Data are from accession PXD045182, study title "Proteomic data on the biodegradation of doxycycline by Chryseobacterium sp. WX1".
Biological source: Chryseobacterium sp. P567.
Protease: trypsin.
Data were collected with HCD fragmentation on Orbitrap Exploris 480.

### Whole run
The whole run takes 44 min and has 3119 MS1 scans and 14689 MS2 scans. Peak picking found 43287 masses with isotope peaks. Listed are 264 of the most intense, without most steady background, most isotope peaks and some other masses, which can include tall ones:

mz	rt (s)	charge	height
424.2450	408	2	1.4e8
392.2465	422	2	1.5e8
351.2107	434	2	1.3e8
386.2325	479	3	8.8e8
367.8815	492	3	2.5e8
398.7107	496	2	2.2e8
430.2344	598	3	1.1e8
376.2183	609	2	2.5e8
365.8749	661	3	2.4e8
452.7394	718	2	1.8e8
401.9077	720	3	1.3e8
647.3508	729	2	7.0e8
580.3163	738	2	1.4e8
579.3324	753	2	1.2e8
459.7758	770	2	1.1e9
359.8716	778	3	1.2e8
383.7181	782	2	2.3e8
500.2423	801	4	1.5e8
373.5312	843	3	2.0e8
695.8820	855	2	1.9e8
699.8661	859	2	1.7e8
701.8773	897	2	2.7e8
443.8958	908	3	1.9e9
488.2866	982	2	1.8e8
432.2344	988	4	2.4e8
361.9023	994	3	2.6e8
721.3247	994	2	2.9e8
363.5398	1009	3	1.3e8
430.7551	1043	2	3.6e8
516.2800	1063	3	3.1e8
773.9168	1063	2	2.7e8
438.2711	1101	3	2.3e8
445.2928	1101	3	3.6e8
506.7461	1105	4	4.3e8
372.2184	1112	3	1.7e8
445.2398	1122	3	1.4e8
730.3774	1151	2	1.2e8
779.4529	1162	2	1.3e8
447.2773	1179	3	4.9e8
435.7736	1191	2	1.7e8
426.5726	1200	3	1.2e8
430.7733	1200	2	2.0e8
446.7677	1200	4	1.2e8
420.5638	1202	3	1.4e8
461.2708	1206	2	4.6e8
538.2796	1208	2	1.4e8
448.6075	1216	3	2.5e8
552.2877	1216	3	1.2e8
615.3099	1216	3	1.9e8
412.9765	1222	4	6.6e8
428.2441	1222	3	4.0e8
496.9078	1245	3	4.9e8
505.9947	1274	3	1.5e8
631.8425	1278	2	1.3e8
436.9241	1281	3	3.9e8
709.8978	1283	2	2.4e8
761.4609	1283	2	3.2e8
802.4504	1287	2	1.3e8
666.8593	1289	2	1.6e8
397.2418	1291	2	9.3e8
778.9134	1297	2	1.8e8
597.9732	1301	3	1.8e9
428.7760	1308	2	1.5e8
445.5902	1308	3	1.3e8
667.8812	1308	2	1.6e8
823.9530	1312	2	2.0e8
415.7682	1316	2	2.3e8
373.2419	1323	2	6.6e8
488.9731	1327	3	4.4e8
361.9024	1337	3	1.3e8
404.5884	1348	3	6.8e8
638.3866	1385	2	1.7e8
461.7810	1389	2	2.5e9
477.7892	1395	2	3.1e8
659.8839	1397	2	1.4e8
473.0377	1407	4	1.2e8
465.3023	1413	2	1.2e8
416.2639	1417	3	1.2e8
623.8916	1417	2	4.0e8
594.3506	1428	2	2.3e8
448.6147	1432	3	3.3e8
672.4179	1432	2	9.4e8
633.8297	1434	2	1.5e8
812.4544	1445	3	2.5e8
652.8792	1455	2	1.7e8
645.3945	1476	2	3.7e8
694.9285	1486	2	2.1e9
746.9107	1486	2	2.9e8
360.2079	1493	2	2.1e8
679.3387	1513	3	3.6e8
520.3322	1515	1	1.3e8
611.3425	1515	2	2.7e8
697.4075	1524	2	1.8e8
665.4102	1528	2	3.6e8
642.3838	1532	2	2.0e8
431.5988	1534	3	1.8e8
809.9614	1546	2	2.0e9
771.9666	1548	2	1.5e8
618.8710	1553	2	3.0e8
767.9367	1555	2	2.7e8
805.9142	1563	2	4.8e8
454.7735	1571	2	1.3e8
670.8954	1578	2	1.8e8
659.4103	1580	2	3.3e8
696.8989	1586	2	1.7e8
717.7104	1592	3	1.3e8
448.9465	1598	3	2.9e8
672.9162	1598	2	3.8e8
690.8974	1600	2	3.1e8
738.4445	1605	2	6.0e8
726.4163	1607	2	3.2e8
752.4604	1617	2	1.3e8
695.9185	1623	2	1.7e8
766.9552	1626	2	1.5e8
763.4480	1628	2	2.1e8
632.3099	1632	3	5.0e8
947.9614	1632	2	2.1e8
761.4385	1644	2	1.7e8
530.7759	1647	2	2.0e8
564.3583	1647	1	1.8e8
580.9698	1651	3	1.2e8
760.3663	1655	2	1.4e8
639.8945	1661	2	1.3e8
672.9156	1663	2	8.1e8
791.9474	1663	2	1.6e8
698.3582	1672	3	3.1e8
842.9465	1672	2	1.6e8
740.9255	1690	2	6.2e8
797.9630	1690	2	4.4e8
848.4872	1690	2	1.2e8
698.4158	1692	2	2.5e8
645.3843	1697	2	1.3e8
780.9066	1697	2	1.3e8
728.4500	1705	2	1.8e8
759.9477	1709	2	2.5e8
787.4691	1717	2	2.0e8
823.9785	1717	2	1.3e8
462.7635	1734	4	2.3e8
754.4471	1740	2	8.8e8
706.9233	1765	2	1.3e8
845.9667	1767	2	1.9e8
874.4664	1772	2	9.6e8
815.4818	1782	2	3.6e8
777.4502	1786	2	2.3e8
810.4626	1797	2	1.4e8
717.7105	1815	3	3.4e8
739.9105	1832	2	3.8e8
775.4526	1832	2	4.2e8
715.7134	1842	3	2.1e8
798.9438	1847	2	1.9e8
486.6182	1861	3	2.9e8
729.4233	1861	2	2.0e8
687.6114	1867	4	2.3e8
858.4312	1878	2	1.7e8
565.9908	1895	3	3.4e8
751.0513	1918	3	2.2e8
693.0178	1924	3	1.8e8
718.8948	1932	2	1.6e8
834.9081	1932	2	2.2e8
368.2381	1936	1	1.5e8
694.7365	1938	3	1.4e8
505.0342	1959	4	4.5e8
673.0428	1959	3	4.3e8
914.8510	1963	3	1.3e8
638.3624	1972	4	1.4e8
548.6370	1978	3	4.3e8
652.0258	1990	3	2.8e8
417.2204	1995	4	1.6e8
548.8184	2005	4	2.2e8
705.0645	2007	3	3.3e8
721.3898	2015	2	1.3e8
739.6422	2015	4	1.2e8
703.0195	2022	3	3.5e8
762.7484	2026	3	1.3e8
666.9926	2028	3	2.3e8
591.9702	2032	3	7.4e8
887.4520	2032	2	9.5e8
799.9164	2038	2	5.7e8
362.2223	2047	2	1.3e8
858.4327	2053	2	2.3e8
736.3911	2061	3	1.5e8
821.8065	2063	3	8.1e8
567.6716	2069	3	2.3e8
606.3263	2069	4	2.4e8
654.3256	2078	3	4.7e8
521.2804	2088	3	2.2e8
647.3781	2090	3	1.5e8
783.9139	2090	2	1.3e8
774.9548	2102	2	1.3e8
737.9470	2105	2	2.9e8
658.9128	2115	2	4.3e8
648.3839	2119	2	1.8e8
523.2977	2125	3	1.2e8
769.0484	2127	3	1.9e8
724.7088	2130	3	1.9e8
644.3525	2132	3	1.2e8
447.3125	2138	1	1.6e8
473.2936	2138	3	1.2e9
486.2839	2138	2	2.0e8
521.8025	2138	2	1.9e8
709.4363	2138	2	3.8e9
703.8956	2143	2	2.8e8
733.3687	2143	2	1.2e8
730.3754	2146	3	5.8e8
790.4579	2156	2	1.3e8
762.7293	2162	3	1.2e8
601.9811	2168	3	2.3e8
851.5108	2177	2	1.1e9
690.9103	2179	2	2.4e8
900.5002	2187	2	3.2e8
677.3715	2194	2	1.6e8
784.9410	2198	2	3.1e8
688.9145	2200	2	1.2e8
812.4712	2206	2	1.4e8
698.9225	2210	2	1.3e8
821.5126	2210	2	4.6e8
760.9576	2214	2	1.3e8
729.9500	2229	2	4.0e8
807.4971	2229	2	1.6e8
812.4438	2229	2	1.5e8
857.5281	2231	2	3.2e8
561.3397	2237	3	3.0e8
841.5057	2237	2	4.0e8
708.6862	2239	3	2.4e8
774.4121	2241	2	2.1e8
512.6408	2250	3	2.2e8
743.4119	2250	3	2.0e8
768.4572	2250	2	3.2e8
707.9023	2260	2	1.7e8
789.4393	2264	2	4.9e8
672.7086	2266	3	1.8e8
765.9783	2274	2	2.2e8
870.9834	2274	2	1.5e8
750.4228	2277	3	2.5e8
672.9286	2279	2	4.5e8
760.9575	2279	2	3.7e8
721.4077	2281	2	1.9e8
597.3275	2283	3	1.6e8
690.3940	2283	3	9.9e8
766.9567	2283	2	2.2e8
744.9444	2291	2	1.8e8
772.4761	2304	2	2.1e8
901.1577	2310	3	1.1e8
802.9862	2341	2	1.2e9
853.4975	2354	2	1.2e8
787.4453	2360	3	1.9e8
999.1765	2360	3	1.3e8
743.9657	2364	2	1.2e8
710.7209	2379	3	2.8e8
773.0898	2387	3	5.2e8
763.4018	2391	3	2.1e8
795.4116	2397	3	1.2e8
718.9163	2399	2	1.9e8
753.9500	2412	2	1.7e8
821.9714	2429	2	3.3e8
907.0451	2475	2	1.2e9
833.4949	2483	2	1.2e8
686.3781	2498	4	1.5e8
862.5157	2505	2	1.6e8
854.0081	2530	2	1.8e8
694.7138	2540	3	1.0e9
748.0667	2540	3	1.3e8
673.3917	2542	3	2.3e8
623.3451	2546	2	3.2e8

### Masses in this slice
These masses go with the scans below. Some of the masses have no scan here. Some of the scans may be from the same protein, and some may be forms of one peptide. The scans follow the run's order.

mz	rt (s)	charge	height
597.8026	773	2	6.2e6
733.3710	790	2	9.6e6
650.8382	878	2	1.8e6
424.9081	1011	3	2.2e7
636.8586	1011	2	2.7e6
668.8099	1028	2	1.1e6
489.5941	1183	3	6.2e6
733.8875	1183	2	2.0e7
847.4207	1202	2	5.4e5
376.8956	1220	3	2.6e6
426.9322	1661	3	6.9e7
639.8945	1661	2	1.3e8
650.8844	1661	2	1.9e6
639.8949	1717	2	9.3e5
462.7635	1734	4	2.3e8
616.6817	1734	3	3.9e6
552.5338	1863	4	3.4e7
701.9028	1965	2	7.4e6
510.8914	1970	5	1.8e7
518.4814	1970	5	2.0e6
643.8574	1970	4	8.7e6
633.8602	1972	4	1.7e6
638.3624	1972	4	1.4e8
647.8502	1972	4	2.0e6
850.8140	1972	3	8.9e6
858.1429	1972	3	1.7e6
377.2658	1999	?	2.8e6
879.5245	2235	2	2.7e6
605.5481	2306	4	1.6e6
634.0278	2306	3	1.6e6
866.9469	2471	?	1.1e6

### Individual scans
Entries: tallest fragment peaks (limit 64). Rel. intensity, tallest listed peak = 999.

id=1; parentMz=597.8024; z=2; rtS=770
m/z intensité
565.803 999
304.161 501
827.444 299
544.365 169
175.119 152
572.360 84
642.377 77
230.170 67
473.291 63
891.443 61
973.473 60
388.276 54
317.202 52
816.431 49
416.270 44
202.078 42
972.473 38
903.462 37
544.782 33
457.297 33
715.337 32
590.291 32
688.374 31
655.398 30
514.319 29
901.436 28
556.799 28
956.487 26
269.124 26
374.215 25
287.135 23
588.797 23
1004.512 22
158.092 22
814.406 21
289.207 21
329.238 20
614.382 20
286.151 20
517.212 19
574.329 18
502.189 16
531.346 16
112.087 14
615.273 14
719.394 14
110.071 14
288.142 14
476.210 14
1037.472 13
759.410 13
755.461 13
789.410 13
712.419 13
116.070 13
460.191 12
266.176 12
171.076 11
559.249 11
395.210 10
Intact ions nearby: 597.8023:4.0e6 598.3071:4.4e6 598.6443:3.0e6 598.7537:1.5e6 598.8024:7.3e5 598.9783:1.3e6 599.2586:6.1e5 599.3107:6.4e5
Peak identities: immonium R-NH3 112.087, y1-NH3 158.092, y1 175.119, tag ion 230.170, y2-H2O 286.151, y2-NH3 287.135, a1 289.207, y2 304.161, b1 317.202, a2 388.276, b2 416.270, b3 473.291, y4 476.210, a4 544.365, y5-CH4SO 559.249, prec-CH4SO 2+ 565.803, b4 572.360, prec-H2O 2+ 588.797, b5-CH4SO 655.398, b6-CH4SO 712.419, y7-CH4SO 715.337, b5 719.394, y8-CH4SO 814.406, b7-CH4SO 827.444, b7 891.443, b8-CH4SO 956.487
Putative peptide: [TMT6plex]-SVGVM[Oxidation]GDER (99%)

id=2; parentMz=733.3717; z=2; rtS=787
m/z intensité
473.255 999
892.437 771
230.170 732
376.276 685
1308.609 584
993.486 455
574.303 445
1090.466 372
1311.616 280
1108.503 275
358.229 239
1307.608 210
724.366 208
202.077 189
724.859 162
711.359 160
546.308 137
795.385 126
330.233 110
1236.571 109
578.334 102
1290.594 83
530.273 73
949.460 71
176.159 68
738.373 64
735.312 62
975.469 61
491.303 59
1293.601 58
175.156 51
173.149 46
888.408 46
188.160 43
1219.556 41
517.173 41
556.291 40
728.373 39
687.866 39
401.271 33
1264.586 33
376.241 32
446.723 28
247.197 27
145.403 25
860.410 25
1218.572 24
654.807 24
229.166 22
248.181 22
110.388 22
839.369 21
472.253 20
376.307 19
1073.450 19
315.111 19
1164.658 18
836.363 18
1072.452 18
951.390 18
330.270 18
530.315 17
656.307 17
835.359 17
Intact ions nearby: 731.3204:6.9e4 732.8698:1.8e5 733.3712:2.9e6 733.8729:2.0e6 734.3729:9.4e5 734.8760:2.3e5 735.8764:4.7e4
Peak identities: tag ion 230.170, internal PGC[Carbamidomethyl] 315.111, a1 330.233, b1 358.229, y1 376.276, y6 2+ 446.723, b2 473.255, y2 491.303, internal PGC[Carbamidomethyl]SD 517.173, a3 546.308, b3-H2O 556.291, b3 574.303, y3 578.334, prec-H2O 2+ 724.366, prec-NH3 2+ 724.859, b5 728.373, y5 795.385, a6 860.410, b6 888.408, y6 892.437, y7-H2O 975.469, y7 993.486, b8-H2O 1072.452, b8-H2O 13C 1073.450, b8 1090.466, y8 1108.503
Putative peptide: [TMT6plex]-QDTPGC[Carbamidomethyl]SDK[TMT6plex] (99%)

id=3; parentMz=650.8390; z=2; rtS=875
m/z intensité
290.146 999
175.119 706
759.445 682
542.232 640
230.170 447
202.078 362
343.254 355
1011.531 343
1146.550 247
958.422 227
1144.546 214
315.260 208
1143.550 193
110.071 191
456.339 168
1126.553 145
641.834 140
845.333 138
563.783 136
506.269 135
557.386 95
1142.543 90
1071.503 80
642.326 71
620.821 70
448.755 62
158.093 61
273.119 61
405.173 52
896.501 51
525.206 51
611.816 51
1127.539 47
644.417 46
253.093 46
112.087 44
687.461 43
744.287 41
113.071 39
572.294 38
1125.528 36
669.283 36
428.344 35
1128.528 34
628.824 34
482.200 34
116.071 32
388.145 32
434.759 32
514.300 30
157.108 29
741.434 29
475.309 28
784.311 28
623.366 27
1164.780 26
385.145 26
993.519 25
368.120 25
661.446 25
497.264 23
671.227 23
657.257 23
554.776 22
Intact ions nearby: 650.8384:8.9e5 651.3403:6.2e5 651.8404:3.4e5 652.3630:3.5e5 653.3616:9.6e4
Peak identities: immonium H 110.071, immonium R-NH3 112.087, y1-H2O 157.108, y1-NH3 158.093, y1 175.119, tag ion 230.170, internal DH 253.093, y2-NH3 273.119, y2 290.146, a1 315.260, b1 343.254, internal DHD 368.120, y3-NH3 388.145, y3 405.173, a2 428.344, b6 2+ 448.755, b2 456.339, b7-H2O 2+ 497.264, b7 2+ 506.269, y4-NH3 525.206, y4 542.232, b8-H2O 2+ 554.776, b3 557.386, b8 2+ 563.783, prec-H2O 2+ 641.834, prec-NH3 2+ 642.326, b4 644.417, y5 657.257, b5-H2O 741.434, y6 744.287, b5 759.445, y7 845.333, b6 896.501, y8 958.422, b7-H2O 993.519, b7 1011.531, b8 1126.553
Putative peptide: [TMT6plex]-IITSDHDDR (99%)

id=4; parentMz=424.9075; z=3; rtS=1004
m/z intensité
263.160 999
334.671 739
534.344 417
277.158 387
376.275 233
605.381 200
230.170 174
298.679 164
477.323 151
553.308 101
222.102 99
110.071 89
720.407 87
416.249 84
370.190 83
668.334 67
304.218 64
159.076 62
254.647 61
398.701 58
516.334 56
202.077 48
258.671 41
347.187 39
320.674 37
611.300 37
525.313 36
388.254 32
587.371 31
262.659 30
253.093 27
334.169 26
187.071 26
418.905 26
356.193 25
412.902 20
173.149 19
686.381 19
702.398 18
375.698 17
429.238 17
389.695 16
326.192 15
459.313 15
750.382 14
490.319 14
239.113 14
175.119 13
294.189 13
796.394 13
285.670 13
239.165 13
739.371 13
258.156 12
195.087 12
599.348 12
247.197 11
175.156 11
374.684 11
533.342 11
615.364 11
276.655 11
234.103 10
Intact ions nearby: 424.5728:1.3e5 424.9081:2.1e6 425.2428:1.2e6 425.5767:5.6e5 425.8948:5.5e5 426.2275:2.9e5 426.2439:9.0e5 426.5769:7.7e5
Peak identities: immonium H 110.071, internal GT 159.076, internal DA 187.071, tag ion 230.170, y2 2+ 239.165, internal HD 253.093, y3-H2O 2+ 258.671, b2 2+ 277.158, y4-H2O 2+ 294.189, b3 2+ 334.671, b4 2+ 370.190, y1 376.275, a1 388.254, b5-H2O 2+ 389.695, b5 2+ 398.701, b1 416.249, prec-H2O 3+ 418.905, y6 2+ 429.238, y2-H2O 459.313, y2 477.323, y3-H2O 516.334, a2 525.313, y3 534.344, b2 553.308, y4-H2O 587.371, y4 605.381, b3 668.334, y5-H2O 702.398, y5 720.407, b4 739.371, b5 796.394
Putative peptide: [TMT6plex]-WHDAGTK[TMT6plex] (99%)

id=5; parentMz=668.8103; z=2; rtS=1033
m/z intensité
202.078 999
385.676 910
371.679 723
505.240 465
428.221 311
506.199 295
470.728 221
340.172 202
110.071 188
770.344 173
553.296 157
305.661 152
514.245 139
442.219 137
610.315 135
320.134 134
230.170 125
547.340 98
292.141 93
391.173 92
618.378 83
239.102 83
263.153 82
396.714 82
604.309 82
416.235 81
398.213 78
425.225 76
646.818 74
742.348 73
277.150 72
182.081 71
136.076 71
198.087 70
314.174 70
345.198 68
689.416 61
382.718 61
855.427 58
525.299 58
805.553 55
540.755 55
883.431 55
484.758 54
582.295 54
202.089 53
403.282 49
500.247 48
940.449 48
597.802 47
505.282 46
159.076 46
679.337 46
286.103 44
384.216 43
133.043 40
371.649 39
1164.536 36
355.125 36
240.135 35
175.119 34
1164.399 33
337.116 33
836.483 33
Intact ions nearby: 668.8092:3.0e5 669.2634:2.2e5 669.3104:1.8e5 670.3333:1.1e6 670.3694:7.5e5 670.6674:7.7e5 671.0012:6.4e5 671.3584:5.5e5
Peak identities: immonium H 110.071, immonium C(cam) 133.043, immonium Y 136.076, y1 182.081, tag ion 230.170, y2 239.102, b1 345.198, b5 2+ 385.676, b2 416.235, b6 2+ 442.219, b7 2+ 470.728, b8-H2O 2+ 505.240, b8 2+ 514.245, a3 525.299, b9-H2O 2+ 540.755, b3 553.296, b4 610.315, a5 742.348, b5 770.344, b6 883.431, b7 940.449
Putative peptide: [TMT6plex]-DAHGC[Carbamidomethyl]IGSAGY (99%)

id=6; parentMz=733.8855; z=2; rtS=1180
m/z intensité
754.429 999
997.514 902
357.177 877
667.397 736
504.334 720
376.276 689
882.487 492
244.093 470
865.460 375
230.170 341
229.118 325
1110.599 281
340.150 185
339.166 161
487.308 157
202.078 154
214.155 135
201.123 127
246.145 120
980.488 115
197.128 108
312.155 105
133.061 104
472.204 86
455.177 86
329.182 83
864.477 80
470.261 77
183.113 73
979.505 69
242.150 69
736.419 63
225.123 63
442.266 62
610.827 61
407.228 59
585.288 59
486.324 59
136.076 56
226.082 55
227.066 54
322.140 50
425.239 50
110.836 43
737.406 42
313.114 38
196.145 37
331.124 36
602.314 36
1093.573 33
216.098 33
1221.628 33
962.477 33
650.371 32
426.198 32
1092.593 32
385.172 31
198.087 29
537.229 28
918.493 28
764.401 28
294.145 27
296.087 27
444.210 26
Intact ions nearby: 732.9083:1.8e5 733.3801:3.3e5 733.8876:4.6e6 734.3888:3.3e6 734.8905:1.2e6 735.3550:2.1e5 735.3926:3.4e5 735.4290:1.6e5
Peak identities: immonium Y 136.076, internal QS-H2O 198.087, a2 201.123, internal QL-CO 214.155, internal QS 216.098, b2 229.118, tag ion 230.170, internal QL 242.150, internal DQ 244.093, internal DQS-H2O 313.114, a3 329.182, internal DQS 331.124, b3-H2O 339.166, b3-NH3 340.150, b3 357.177, y1 376.276, a4 442.266, internal LDQS 444.210, b4 470.261, internal DQLD 472.204, y2-H2O 486.324, y2-NH3 487.308, y2 504.334, b5 585.288, y8-H2O 2+ 610.827, y3-NH3 650.371, y3 667.397, y4-H2O 736.419, y4-NH3 737.406, y4 754.429, y5-H2O 864.477, y5-NH3 865.460, y5 882.487, y6-H2O 979.505, y6-NH3 980.488, y6 997.514, y7-H2O 1092.593, y7-NH3 1093.573, y7 1110.599, y8-NH3 1221.628
Putative peptide: LDQLDQSYQK[TMT6plex] (99%)

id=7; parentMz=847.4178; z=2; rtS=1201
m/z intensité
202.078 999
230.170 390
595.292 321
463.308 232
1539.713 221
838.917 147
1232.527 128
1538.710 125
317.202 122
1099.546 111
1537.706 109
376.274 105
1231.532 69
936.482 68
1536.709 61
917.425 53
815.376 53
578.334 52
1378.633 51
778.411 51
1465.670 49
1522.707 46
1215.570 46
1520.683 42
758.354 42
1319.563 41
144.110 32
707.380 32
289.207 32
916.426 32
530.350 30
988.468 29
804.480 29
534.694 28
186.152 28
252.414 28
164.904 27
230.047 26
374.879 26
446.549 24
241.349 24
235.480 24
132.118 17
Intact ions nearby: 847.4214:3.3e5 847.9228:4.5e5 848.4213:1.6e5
Peak identities: tag ion 230.170, a1 289.207, b1 317.202, y1 376.274, y2 463.308, y3 578.334, b3 595.292, y4 707.380, b4 758.354, y5 778.411, b5 815.376, b6 916.426, y7 936.482, y8 1099.546, b9 1231.532
Putative peptide: [TMT6plex]-SYDYGTAEDSK[TMT6plex] (99%)

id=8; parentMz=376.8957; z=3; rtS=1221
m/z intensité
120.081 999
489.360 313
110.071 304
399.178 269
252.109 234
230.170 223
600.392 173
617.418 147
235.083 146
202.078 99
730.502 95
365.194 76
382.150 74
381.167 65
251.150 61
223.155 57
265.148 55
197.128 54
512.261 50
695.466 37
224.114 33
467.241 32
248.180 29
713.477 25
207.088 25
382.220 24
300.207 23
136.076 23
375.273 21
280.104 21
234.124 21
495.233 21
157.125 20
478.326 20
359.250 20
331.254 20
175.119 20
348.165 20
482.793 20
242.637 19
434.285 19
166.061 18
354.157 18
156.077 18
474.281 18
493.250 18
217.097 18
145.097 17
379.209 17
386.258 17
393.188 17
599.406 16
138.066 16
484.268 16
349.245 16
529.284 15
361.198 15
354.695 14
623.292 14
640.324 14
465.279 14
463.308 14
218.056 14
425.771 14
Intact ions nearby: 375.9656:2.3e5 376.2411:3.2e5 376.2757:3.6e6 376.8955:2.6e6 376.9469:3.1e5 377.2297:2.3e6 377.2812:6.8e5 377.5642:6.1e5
Peak identities: immonium H 110.071, immonium F 120.081, internal HI-CO 223.155, internal NH-CO 224.114, tag ion 230.170, a2 234.124, internal HI 251.150, internal NH 252.109, y1-NH3 359.250, internal NHI 365.194, internal HIQ 379.209, b3-H2O 381.167, b3-NH3 382.150, b3 399.178, y5-NH3 2+ 425.771, y5 2+ 434.285, y6-NH3 2+ 482.793, a4 484.268, y2 489.360, internal NHIQ 493.250, b4-NH3 495.233, b4 512.261, y3-H2O 599.406, y3-NH3 600.392, y3 617.418, b5-NH3 623.292, b5 640.324, y4-NH3 713.477, y4 730.502
Putative peptide: FNHIQLK[TMT6plex] (95%)

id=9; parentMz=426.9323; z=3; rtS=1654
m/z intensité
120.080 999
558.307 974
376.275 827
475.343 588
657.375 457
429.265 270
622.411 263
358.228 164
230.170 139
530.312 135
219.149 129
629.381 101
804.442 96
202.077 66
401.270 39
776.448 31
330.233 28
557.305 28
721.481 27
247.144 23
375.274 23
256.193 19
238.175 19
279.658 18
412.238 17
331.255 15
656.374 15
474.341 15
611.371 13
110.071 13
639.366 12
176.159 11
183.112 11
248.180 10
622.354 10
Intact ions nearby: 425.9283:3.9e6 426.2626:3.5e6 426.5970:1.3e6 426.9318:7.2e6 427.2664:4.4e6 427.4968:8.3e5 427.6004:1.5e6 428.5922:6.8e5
Peak identities: immonium F 120.080, internal VF-CO 219.149, tag ion 230.170, y2 2+ 238.175, internal VF 247.144, a1 330.233, b1 358.228, y1 376.275, a2 401.270, b2-NH3 412.238, b2 429.265, y2 475.343, a3 530.312, b3 558.307, y3 622.411, a4 629.381, b4-H2O 639.366, b4 657.375, y4 721.481, a5 776.448, b5 804.442
Putative peptide: [TMT6plex]-QAEVFVK[TMT6plex] (99%)

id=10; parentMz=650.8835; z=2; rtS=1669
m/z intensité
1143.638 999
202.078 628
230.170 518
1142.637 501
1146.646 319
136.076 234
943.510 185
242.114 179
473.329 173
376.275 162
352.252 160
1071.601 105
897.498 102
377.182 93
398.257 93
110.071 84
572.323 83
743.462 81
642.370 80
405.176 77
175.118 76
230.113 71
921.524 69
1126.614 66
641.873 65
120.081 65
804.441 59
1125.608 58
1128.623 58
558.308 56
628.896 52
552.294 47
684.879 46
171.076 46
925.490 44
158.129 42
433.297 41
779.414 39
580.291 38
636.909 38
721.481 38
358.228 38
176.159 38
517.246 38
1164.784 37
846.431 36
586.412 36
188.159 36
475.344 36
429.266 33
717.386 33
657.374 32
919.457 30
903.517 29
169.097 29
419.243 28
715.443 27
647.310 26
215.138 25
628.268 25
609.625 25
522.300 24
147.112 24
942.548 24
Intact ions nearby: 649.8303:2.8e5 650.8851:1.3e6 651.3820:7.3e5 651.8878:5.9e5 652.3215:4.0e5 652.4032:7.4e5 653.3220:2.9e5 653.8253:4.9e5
Peak identities: immonium F 120.081, tag ion 230.170, b1 358.228, y1 376.275, b2 429.266, y2 475.344, a3 552.294, b3 580.291, prec-H2O 2+ 641.873, prec-NH3 2+ 642.370, y4 721.481, a6 897.498, b6 925.490
Putative peptide: [TMT6plex]-QAEVFVK[TMT6plex] with a sodium ion in place of a proton (+21.982 Da) (unlocalised) (40%)

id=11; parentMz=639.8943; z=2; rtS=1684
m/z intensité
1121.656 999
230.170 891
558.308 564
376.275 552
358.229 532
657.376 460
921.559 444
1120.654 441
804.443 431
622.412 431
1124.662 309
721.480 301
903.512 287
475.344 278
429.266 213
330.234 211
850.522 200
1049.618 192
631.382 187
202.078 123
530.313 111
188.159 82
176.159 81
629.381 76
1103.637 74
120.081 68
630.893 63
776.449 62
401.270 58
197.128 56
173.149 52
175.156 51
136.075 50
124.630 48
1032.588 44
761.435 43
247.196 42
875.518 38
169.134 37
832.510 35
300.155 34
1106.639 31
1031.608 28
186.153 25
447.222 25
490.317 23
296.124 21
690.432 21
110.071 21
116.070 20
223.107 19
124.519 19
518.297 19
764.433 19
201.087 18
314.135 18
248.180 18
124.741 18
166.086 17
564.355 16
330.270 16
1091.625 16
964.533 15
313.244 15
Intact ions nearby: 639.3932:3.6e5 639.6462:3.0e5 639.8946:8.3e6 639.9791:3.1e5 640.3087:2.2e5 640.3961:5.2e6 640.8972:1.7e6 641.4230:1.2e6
The same neutral mass as scan 9, at another charge. Shared peaks include that scan's b2, b3, b4, b5, y1, y2, y3 and y4.
Peak identities: immonium F 120.081, internal AE 201.087, tag ion 230.170, internal AEV 300.155, a1 330.234, b1 358.229, y1 376.275, a2 401.270, b2 429.266, internal AEVF 447.222, y2 475.344, a3 530.313, b3 558.308, y3 622.412, a4 629.381, prec-H2O 2+ 630.893, prec-NH3 2+ 631.382, b4 657.376, y4 721.480, a5 776.449, b5 804.443, y5-H2O 832.510, y5 850.522, a6 875.518, b6 903.512, y6 921.559
Putative peptide: [TMT6plex]-QAEVFVK[TMT6plex] (99%)

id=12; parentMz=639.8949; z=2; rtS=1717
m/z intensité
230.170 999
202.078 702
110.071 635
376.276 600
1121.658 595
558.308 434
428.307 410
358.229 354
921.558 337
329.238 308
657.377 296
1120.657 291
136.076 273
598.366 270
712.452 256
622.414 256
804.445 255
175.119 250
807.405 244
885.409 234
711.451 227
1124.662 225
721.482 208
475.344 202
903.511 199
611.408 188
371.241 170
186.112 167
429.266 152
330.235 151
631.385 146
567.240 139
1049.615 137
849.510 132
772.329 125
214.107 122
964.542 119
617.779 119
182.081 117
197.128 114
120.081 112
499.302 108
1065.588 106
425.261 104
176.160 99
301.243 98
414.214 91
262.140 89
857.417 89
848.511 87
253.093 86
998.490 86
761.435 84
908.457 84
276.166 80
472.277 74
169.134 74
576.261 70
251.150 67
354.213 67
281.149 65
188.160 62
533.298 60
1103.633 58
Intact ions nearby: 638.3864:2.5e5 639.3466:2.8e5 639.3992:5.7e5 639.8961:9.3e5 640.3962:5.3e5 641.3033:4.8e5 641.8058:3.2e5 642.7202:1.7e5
The same neutral mass as scan 9, in a different charge state. The peaks in common include scan 9's b2, b3, b4, b5, y1, y2, y3 and y4.
Peak identities: immonium F 120.081, tag ion 230.170, a1 330.235, b1 358.229, y1 376.276, b2 429.266, y2 475.344, b3 558.308, y3 622.414, prec-NH3 2+ 631.385, b4 657.377, y4 721.482, b5 804.445, b6 903.511, y6 921.558
Putative peptide: [TMT6plex]-QAEVFVK[TMT6plex] (99%)

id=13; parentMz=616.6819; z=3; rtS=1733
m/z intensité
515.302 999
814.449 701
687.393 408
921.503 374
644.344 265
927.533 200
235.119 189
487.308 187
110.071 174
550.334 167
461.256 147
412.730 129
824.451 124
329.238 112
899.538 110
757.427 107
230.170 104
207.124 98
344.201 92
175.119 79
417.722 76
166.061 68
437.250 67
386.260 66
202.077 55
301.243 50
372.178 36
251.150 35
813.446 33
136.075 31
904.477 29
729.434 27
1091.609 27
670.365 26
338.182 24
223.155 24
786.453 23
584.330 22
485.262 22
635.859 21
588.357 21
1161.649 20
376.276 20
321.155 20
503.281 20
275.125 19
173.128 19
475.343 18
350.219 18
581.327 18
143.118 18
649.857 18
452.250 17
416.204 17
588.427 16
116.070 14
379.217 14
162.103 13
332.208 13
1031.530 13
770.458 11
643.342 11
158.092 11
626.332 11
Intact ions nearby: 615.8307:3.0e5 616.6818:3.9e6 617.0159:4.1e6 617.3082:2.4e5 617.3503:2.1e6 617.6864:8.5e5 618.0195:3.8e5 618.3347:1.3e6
Peak identities: immonium H 110.071, immonium Y 136.075, y1-NH3 158.092, y1 175.119, internal PH-CO 207.124, internal HL-CO 223.155, tag ion 230.170, internal PH 235.119, internal HL 251.150, internal HH 275.125, a1 301.243, y2-NH3 321.155, b1 329.238, y2 338.182, y5 2+ 344.201, internal HLV 350.219, internal EEL 372.178, b2 386.260, y6 2+ 412.730, y3 437.250, y7 2+ 461.256, internal IPHH 485.262, a3 487.308, b3 515.302, y4 550.334, b9 2+ 581.327, internal PHHLV 584.330, b4-H2O 626.332, b4 644.344, b10 2+ 649.857, y5-NH3 670.365, y5 687.393, a5 729.434, b5 757.427, a6 786.453, b6 814.449, y6 824.451, a7 899.538, y7-NH3 904.477, y7 921.503, b7 927.533, y9 1091.609, b9 1161.649
Putative peptide: [TMT6plex]-VGEELGIPHHLVYR (99%)

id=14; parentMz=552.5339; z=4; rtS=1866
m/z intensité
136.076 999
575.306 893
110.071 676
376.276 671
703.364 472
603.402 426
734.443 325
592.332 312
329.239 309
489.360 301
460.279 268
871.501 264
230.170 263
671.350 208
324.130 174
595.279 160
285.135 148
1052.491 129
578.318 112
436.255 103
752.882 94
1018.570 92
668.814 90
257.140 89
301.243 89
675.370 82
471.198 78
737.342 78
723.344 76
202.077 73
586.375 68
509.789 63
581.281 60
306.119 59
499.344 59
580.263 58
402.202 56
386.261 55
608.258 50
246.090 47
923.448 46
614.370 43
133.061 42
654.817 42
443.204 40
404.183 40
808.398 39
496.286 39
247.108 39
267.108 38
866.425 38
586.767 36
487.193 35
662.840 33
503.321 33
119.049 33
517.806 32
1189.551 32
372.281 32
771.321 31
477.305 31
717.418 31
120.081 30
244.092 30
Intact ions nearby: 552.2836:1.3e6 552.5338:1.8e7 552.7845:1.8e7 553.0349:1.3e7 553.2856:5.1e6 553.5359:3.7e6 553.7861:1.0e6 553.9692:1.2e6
Peak identities: immonium H 110.071, immonium F 120.081, immonium Y 136.076, tag ion 230.170, internal DQ 244.092, internal MN 246.090, internal HF-CO 257.140, internal EH 267.108, internal HF 285.135, a1 301.243, internal GEH-H2O 306.119, internal GEH 324.130, b1 329.239, y1 376.276, y5 2+ 436.255, b2 460.279, internal GEHF 471.198, internal YGEH 487.193, y2 489.360, y6 2+ 509.789, b3 575.306, y7 2+ 578.318, y3-NH3 586.375, b8-NH3 2+ 586.767, b8 2+ 595.279, y3 603.402, y9-NH3 2+ 662.840, b9 2+ 668.814, y9 2+ 671.350, a4 675.370, b4 703.364, y4-NH3 717.418, y4 734.443, b10 2+ 737.342, y10 2+ 752.882, y11-NH3 2+ 808.398, b5 866.425, y5 871.501, b6 923.448, y6 1018.570, b7 1052.491, b8 1189.551
Putative peptide: [TMT6plex]-VMDQYGEHFHMNIK[TMT6plex] (99%)

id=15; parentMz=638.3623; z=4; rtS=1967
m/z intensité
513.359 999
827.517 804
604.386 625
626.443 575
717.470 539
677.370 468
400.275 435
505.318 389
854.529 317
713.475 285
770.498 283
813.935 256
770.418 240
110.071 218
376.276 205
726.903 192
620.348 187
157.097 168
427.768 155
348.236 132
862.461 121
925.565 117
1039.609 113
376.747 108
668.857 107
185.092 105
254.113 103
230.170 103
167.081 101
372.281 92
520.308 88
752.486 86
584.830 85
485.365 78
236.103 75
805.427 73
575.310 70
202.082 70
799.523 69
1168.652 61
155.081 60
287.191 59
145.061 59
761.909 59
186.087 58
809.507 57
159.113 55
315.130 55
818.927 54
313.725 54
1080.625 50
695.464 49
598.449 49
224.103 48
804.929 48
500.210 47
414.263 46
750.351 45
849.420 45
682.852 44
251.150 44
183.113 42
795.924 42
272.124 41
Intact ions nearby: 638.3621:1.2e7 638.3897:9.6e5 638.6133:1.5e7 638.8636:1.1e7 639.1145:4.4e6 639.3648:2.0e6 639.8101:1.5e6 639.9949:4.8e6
Peak identities: immonium H 110.071, internal SG 145.061, internal GP 155.081, internal PS-CO 157.097, internal PS-H2O 167.081, internal PS 185.092, internal NA 186.087, internal SGG 202.082, tag ion 230.170, internal HL 251.150, internal PSS-H2O 254.113, internal PSS 272.124, b1 287.191, internal NAE 315.130, a2 372.281, y1 376.276, b2 400.275, y5 2+ 427.768, a3 485.365, y2 505.318, b3 513.359, y7 2+ 520.308, y14 3+ 575.310, y8 2+ 584.830, a4 598.449, y3 604.386, y9 2+ 620.348, b4 626.443, y10-NH3 2+ 668.857, y10 2+ 677.370, b5-H2O 695.464, b5 713.475, y4 717.470, y11 2+ 726.903, b6-H2O 752.486, y12-NH3 2+ 761.909, y12 2+ 770.418, b6 770.498, a7 799.523, y13-H2O 2+ 804.929, y13-NH3 2+ 805.427, b7-H2O 809.507, y13 2+ 813.935, b7 827.517, y5 854.529, y14 2+ 862.461, y6 925.565, y7 1039.609, b10-H2O 1080.625, y8 1168.652
Putative peptide: [TMT6plex]-GIILSGGPSSVNAENAHLVEK[TMT6plex] (99%)

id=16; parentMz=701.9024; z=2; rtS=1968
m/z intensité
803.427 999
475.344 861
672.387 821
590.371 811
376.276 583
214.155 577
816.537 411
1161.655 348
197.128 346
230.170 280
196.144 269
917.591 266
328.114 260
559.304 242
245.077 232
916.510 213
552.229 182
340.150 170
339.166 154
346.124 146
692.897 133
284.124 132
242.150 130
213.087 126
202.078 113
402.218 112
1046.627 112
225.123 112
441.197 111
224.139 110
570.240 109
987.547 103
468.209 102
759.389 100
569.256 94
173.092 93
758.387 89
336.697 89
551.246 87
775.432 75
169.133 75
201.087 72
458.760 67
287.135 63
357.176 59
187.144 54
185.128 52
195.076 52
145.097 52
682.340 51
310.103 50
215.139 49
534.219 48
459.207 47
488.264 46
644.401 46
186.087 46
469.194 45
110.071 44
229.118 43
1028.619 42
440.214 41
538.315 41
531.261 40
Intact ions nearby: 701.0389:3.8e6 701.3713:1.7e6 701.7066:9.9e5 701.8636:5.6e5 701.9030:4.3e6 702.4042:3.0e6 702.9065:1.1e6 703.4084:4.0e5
Peak identities: internal TL-CO 187.144, internal TL-H2O 197.128, a2 214.155, internal TL 215.139, b2-H2O 224.139, b2-NH3 225.123, internal ID 229.118, tag ion 230.170, b2 242.150, internal DE 245.077, internal DET-H2O 328.114, b3-H2O 339.166, b3-NH3 340.150, internal DET 346.124, b3 357.176, y1 376.276, internal IDET 459.207, b4-H2O 468.209, b4-NH3 469.194, y2 475.344, b5-H2O 569.256, b5-NH3 570.240, y3 590.371, b6-H2O 682.340, prec-H2O 2+ 692.897, y5 816.537, y6 917.591, y7-H2O 1028.619, y7 1046.627, y8 1161.655
Putative peptide: QIDETLLDVK[TMT6plex] (99%)

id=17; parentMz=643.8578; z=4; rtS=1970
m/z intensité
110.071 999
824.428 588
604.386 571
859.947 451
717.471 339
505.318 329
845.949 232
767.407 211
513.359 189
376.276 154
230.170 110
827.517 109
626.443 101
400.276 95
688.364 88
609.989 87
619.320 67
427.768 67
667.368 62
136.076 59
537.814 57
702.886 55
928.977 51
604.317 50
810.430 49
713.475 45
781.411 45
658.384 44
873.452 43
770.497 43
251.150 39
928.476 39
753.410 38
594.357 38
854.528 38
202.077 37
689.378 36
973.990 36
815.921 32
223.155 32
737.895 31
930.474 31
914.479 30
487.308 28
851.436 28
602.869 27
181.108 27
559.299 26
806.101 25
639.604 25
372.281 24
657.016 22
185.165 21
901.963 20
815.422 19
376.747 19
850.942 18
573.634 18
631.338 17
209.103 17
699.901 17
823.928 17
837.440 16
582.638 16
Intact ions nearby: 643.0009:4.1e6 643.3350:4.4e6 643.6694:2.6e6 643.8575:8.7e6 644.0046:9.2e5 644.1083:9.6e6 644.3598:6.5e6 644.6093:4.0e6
Compared with scan 15, this peptide measures about 21.98 Da heavier. Recurring here: scan 15's b6, b7, y1, y2, y3, y4, y5 and y5 2+. Shifted by that mass, divided by the ion's charge: that scan's y9 2+ to 631.338, y10 2+ to 688.364, y11 2+ to 737.895, y12 2+ to 781.411, y14 2+ to 873.452.
Peak identities: immonium H 110.071, internal AH-CO 181.108, internal AH 209.103, internal HL-CO 223.155, tag ion 230.170, internal HL 251.150, a2 372.281, y1 376.276, b2 400.276, y5 2+ 427.768, y2-H2O 487.308, y2 505.318, b3 513.359, y14 3+ 582.638, y3 604.386, b4 626.443, y9 2+ 631.338, prec-NH3 4+ 639.604, y10 2+ 688.364, b5 713.475, y4 717.471, y11 2+ 737.895, b6 770.497, y12 2+ 781.411, y13-H2O 2+ 815.921, b7 827.517, y5 854.528, y14 2+ 873.452, y15 2+ 901.963, b17 2+ 928.476, b17 2+ 13C 928.977, y16 2+ 930.474, y17 2+ 973.990
Putative peptide: [TMT6plex]-GIILSGGPSSVNAENAHLVEK[TMT6plex] + a sodium ion in place of a proton (+21.982 Da) (site open) (90%)

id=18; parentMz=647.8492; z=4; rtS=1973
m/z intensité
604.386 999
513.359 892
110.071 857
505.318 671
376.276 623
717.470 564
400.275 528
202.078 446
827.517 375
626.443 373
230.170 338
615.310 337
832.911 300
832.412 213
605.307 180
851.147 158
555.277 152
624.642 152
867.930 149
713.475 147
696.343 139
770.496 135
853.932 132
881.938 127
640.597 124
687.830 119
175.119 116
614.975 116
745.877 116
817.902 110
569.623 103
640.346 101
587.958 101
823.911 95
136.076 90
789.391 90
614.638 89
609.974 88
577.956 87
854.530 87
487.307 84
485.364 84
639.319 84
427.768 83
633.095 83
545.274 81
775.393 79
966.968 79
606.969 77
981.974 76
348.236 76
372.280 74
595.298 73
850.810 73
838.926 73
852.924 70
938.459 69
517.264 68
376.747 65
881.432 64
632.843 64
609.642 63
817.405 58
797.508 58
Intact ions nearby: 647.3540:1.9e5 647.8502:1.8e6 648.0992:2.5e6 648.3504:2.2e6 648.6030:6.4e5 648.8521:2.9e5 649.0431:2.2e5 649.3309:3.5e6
Against scan 15, the neutral mass is about 37.95 Da heavier. Shared peaks include that scan's b6, b7, y1, y2, y3, y4, y5 and y5 2+. Shifted by that mass, divided by the ion's charge: that scan's y9 2+ to 639.319, y10 2+ to 696.343, y11 2+ to 745.877, y12 2+ to 789.391, y13 2+ to 832.911.
Peak identities: immonium H 110.071, tag ion 230.170, a2 372.280, y1 376.276, b2 400.275, y5 2+ 427.768, a3 485.364, y2-H2O 487.307, y2 505.318, b3 513.359, y14 3+ 587.958, y3 604.386, y15 3+ 606.969, b4 626.443, y9 2+ 639.319, y10-NH3 2+ 687.830, y10 2+ 696.343, b5 713.475, y4 717.470, y11 2+ 745.877, b6 770.496, y12 2+ 789.391, y13-H2O 2+ 823.911, b7 827.517, y13 2+ 832.911, y5 854.530, y14 2+ 881.432, y14 2+ 13C 881.938, y16 2+ 938.459, y17 2+ 981.974
Putative peptide: [TMT6plex]-GIILSGGPSSVNAENAHLVEK[TMT6plex] and a calcium ion in place of two protons (+37.947 Da), position not fixed by the fragments (90%)

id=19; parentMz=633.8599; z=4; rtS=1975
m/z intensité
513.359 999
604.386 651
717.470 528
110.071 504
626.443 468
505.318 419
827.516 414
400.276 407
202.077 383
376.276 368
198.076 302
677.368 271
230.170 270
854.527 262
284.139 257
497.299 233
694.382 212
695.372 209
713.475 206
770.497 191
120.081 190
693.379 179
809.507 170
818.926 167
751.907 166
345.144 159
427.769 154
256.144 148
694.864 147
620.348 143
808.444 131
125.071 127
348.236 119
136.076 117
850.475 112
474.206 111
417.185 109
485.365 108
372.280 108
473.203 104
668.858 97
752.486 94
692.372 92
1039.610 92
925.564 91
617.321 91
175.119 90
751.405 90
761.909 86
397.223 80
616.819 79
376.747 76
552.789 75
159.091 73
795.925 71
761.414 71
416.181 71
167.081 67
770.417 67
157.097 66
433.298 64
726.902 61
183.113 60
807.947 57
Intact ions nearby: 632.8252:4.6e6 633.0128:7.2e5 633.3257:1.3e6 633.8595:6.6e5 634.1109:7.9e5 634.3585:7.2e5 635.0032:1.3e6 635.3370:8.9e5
Peak identities: no assignments
Putative peptide: no confident match

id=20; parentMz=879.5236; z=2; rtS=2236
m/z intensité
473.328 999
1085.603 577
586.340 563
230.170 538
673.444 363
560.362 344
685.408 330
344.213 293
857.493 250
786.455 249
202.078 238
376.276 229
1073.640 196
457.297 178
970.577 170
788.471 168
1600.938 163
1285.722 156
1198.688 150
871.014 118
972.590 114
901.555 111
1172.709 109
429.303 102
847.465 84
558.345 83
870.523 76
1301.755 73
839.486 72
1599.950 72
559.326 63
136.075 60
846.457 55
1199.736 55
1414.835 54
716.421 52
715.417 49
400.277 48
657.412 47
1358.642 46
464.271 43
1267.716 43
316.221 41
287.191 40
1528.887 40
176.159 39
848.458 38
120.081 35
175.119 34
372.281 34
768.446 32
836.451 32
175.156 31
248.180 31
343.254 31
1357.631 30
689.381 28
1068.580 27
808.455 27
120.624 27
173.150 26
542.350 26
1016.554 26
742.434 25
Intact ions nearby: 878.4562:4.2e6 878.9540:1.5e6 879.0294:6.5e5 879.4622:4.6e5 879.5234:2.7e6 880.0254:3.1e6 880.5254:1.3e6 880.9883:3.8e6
Peak identities: tag ion 230.170, a1 316.221, b1 344.213, y1 376.276, a2 429.303, b2 457.297, y2 473.328, y3-H2O 542.350, a3 558.345, y3 560.362, b3 586.340, a4 657.412, y4 673.444, b4 685.408, b5-H2O 768.446, b5 786.455, y5 788.471, b6-H2O 839.486, b6 857.493, prec-H2O 2+ 870.523, prec-NH3 2+ 871.014, y6 901.555, b7 970.577, y7 972.590, b8-NH3 1068.580, y8 1073.640, b8 1085.603, y9 1172.709, b9 1198.688, b10-H2O 1267.716, b10 1285.722, y10 1301.755, y11 1414.835
Putative peptide: [TMT6plex]-NLQ[Deamidated]VTALDISPK[TMT6plex] (99%)

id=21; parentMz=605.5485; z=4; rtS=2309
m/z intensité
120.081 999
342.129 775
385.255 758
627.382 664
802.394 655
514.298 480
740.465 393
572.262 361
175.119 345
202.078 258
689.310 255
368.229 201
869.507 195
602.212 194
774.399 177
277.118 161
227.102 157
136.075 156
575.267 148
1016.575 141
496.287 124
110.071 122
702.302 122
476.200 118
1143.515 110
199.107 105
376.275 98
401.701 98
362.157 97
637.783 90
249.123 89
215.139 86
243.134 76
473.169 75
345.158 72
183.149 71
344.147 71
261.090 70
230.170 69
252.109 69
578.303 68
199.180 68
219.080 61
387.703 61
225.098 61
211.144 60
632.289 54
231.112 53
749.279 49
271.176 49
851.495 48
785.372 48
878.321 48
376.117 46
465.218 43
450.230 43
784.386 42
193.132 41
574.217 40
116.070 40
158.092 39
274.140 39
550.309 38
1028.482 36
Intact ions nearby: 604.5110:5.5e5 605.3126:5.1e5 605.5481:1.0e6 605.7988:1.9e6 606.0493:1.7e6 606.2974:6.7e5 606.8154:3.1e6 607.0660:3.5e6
Peak identities: immonium H 110.071, immonium F 120.081, y1-NH3 158.092, y1 175.119, internal LP-CO 183.149, y3 2+ 193.132, internal PE-CO 199.107, internal LP 211.144, internal EL-CO 215.139, b2 225.098, internal PE 227.102, internal EL 243.134, internal EF-CO 249.123, internal HN 252.109, internal ME 261.090, y2-NH3 271.176, internal EF 277.118, internal PED 342.129, b3-H2O 344.147, b7 2+ 345.158, b3 362.157, y3-NH3 368.229, internal EDM 376.117, y3 385.255, b8 2+ 401.701, b9 2+ 450.230, internal PEDM 473.169, b4 476.200, y4-H2O 496.287, y4 514.298, b11 2+ 572.262, b5 575.267, internal PEDME 602.212, y5 627.382, b6 632.289, b12 2+ 637.783, b7 689.310, b13 2+ 702.302, y6 740.465, internal PEDMEF 749.279, a8 774.399, b8-H2O 784.386, b8-NH3 785.372, b8 802.394, y7-H2O 851.495, y7 869.507, y8 1016.575, b10 1028.482, b11 1143.515
Putative peptide: SHHNVGGLPEDMEFELLEPLR (99%)

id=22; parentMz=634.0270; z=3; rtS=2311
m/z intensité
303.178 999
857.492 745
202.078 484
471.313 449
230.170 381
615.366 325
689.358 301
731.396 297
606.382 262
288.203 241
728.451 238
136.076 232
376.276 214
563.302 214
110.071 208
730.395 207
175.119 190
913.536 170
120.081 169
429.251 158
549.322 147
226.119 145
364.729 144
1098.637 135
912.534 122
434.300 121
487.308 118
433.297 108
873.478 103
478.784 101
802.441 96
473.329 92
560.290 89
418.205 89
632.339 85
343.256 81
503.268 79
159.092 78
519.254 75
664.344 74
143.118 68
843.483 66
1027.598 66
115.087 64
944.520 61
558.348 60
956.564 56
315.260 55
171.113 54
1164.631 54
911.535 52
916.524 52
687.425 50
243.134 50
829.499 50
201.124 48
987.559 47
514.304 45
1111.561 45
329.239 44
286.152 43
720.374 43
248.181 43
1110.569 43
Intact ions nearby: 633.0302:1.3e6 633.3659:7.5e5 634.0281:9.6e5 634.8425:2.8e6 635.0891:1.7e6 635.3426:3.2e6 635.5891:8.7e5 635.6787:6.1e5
Peak identities: internal GI-CO 143.118, internal GI 171.113, y1 175.119, internal IS 201.124, tag ion 230.170, internal LE 243.134, y2-NH3 286.152, y2 303.178, y3 418.205, b3 471.313, y4 519.254, b4 558.348, b5 615.366, y5 632.339, y6 689.358, b6 728.451, y7 802.441, a7 829.499, b7 857.492, y8 873.478, y9 944.520, b8 956.564, b9 1027.598, b10 1098.637
Putative peptide: [TMT6plex]-AGISGLEVAAIGITN[Deamidated]QR (99%)

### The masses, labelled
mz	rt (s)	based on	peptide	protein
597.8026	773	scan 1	[TMT6plex]-SVGVM[Oxidation]GDER	guaA
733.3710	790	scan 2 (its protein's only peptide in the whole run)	[TMT6plex]-QDTPGC[Carbamidomethyl]SDK[TMT6plex]	Aminotransferase class V-fold PLP-dependent enzyme (A0A411DU63) (rests on one peptide)
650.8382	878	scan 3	[TMT6plex]-IITSDHDDR	prolyl oligopeptidase (A0A411DP54)
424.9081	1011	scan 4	[TMT6plex]-WHDAGTK[TMT6plex]	prolyl oligopeptidase (A0A411DP54)
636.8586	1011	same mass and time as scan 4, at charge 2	[TMT6plex]-WHDAGTK[TMT6plex]	prolyl oligopeptidase (A0A411DP54)
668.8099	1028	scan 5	[TMT6plex]-DAHGC[Carbamidomethyl]IGSAGY	Uncharacterized protein (A0A411DIV3)
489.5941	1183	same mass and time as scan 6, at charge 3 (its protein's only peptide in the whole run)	LDQLDQSYQK[TMT6plex]	TerD family protein (A0A411DJW9) (rests on one peptide)
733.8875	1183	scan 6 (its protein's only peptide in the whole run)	LDQLDQSYQK[TMT6plex]	TerD family protein (A0A411DJW9) (rests on one peptide)
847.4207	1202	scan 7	[TMT6plex]-SYDYGTAEDSK[TMT6plex]	prolyl oligopeptidase (A0A411DP54)
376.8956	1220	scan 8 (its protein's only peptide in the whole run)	FNHIQLK[TMT6plex]	GLPGLI family protein (A0A411DQ41) (rests on one peptide)
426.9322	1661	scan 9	[TMT6plex]-QAEVFVK[TMT6plex]	Uncharacterized protein (A0A411DIV3)
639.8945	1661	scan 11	[TMT6plex]-QAEVFVK[TMT6plex]	Uncharacterized protein (A0A411DIV3)
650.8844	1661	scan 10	[TMT6plex]-QAEVFVK[TMT6plex] with a sodium ion in place of a proton (+21.982 Da); the site is not settled (only a guess)	Uncharacterized protein (A0A411DIV3), if the peptide is right
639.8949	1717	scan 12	[TMT6plex]-QAEVFVK[TMT6plex]	Uncharacterized protein (A0A411DIV3)
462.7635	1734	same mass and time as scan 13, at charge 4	[TMT6plex]-VGEELGIPHHLVYR	guaA
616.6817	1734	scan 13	[TMT6plex]-VGEELGIPHHLVYR	guaA
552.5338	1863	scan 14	[TMT6plex]-VMDQYGEHFHMNIK[TMT6plex]	guaA
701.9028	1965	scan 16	QIDETLLDVK[TMT6plex]	prolyl oligopeptidase (A0A411DP54)
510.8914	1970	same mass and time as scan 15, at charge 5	[TMT6plex]-GIILSGGPSSVNAENAHLVEK[TMT6plex]	guaA
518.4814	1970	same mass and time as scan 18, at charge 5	[TMT6plex]-GIILSGGPSSVNAENAHLVEK[TMT6plex] + a calcium ion in place of two protons (+37.947 Da) (site open)	guaA
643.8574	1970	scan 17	[TMT6plex]-GIILSGGPSSVNAENAHLVEK[TMT6plex] with a sodium ion in place of a proton (+21.982 Da); the site is not settled	guaA
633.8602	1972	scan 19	unassigned	-
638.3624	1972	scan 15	[TMT6plex]-GIILSGGPSSVNAENAHLVEK[TMT6plex]	guaA
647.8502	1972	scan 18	[TMT6plex]-GIILSGGPSSVNAENAHLVEK[TMT6plex] with a calcium ion in place of two protons (+37.947 Da) (unlocalised)	guaA
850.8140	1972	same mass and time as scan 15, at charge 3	[TMT6plex]-GIILSGGPSSVNAENAHLVEK[TMT6plex]	guaA
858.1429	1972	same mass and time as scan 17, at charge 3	[TMT6plex]-GIILSGGPSSVNAENAHLVEK[TMT6plex], carrying a sodium ion in place of a proton (+21.982 Da) at an undetermined site	guaA
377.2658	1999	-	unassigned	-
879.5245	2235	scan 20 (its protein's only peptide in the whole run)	[TMT6plex]-NLQ[Deamidated]VTALDISPK[TMT6plex]	Class I SAM-dependent methyltransferase (A0A411DLY7) (rests on one peptide)
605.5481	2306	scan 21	SHHNVGGLPEDMEFELLEPLR	guaA
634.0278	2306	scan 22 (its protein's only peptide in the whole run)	[TMT6plex]-AGISGLEVAAIGITN[Deamidated]QR	glpK (rests on one peptide)
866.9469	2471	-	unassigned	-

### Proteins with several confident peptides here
- Scans 1, 13, 14, 15, 17, 18 and 21: 5 peptides of GMP synthase [glutamine-hydrolyzing] (guaA, A0A1Z3VYQ0, Chryseobacterium indologenes). These scans cover residues 48-68, 258-271, 341-361, 371-384 and 440-448 of its 509 residues.
- Scans 3, 4, 7 and 16: 4 peptides of prolyl oligopeptidase (EU348_13480, A0A411DP54, Chryseobacterium indologenes). These scans cover residues 180-189, 513-519, 595-605 and 631-639 of its 700 residues.
- Scans 5, 9, 11 and 12: 2 peptides of Uncharacterized protein (EU348_03075, A0A411DIV3, Chryseobacterium indologenes). These scans cover residues 29-39 and 81-87 of its 132 residues. Scan 10 may belong here too.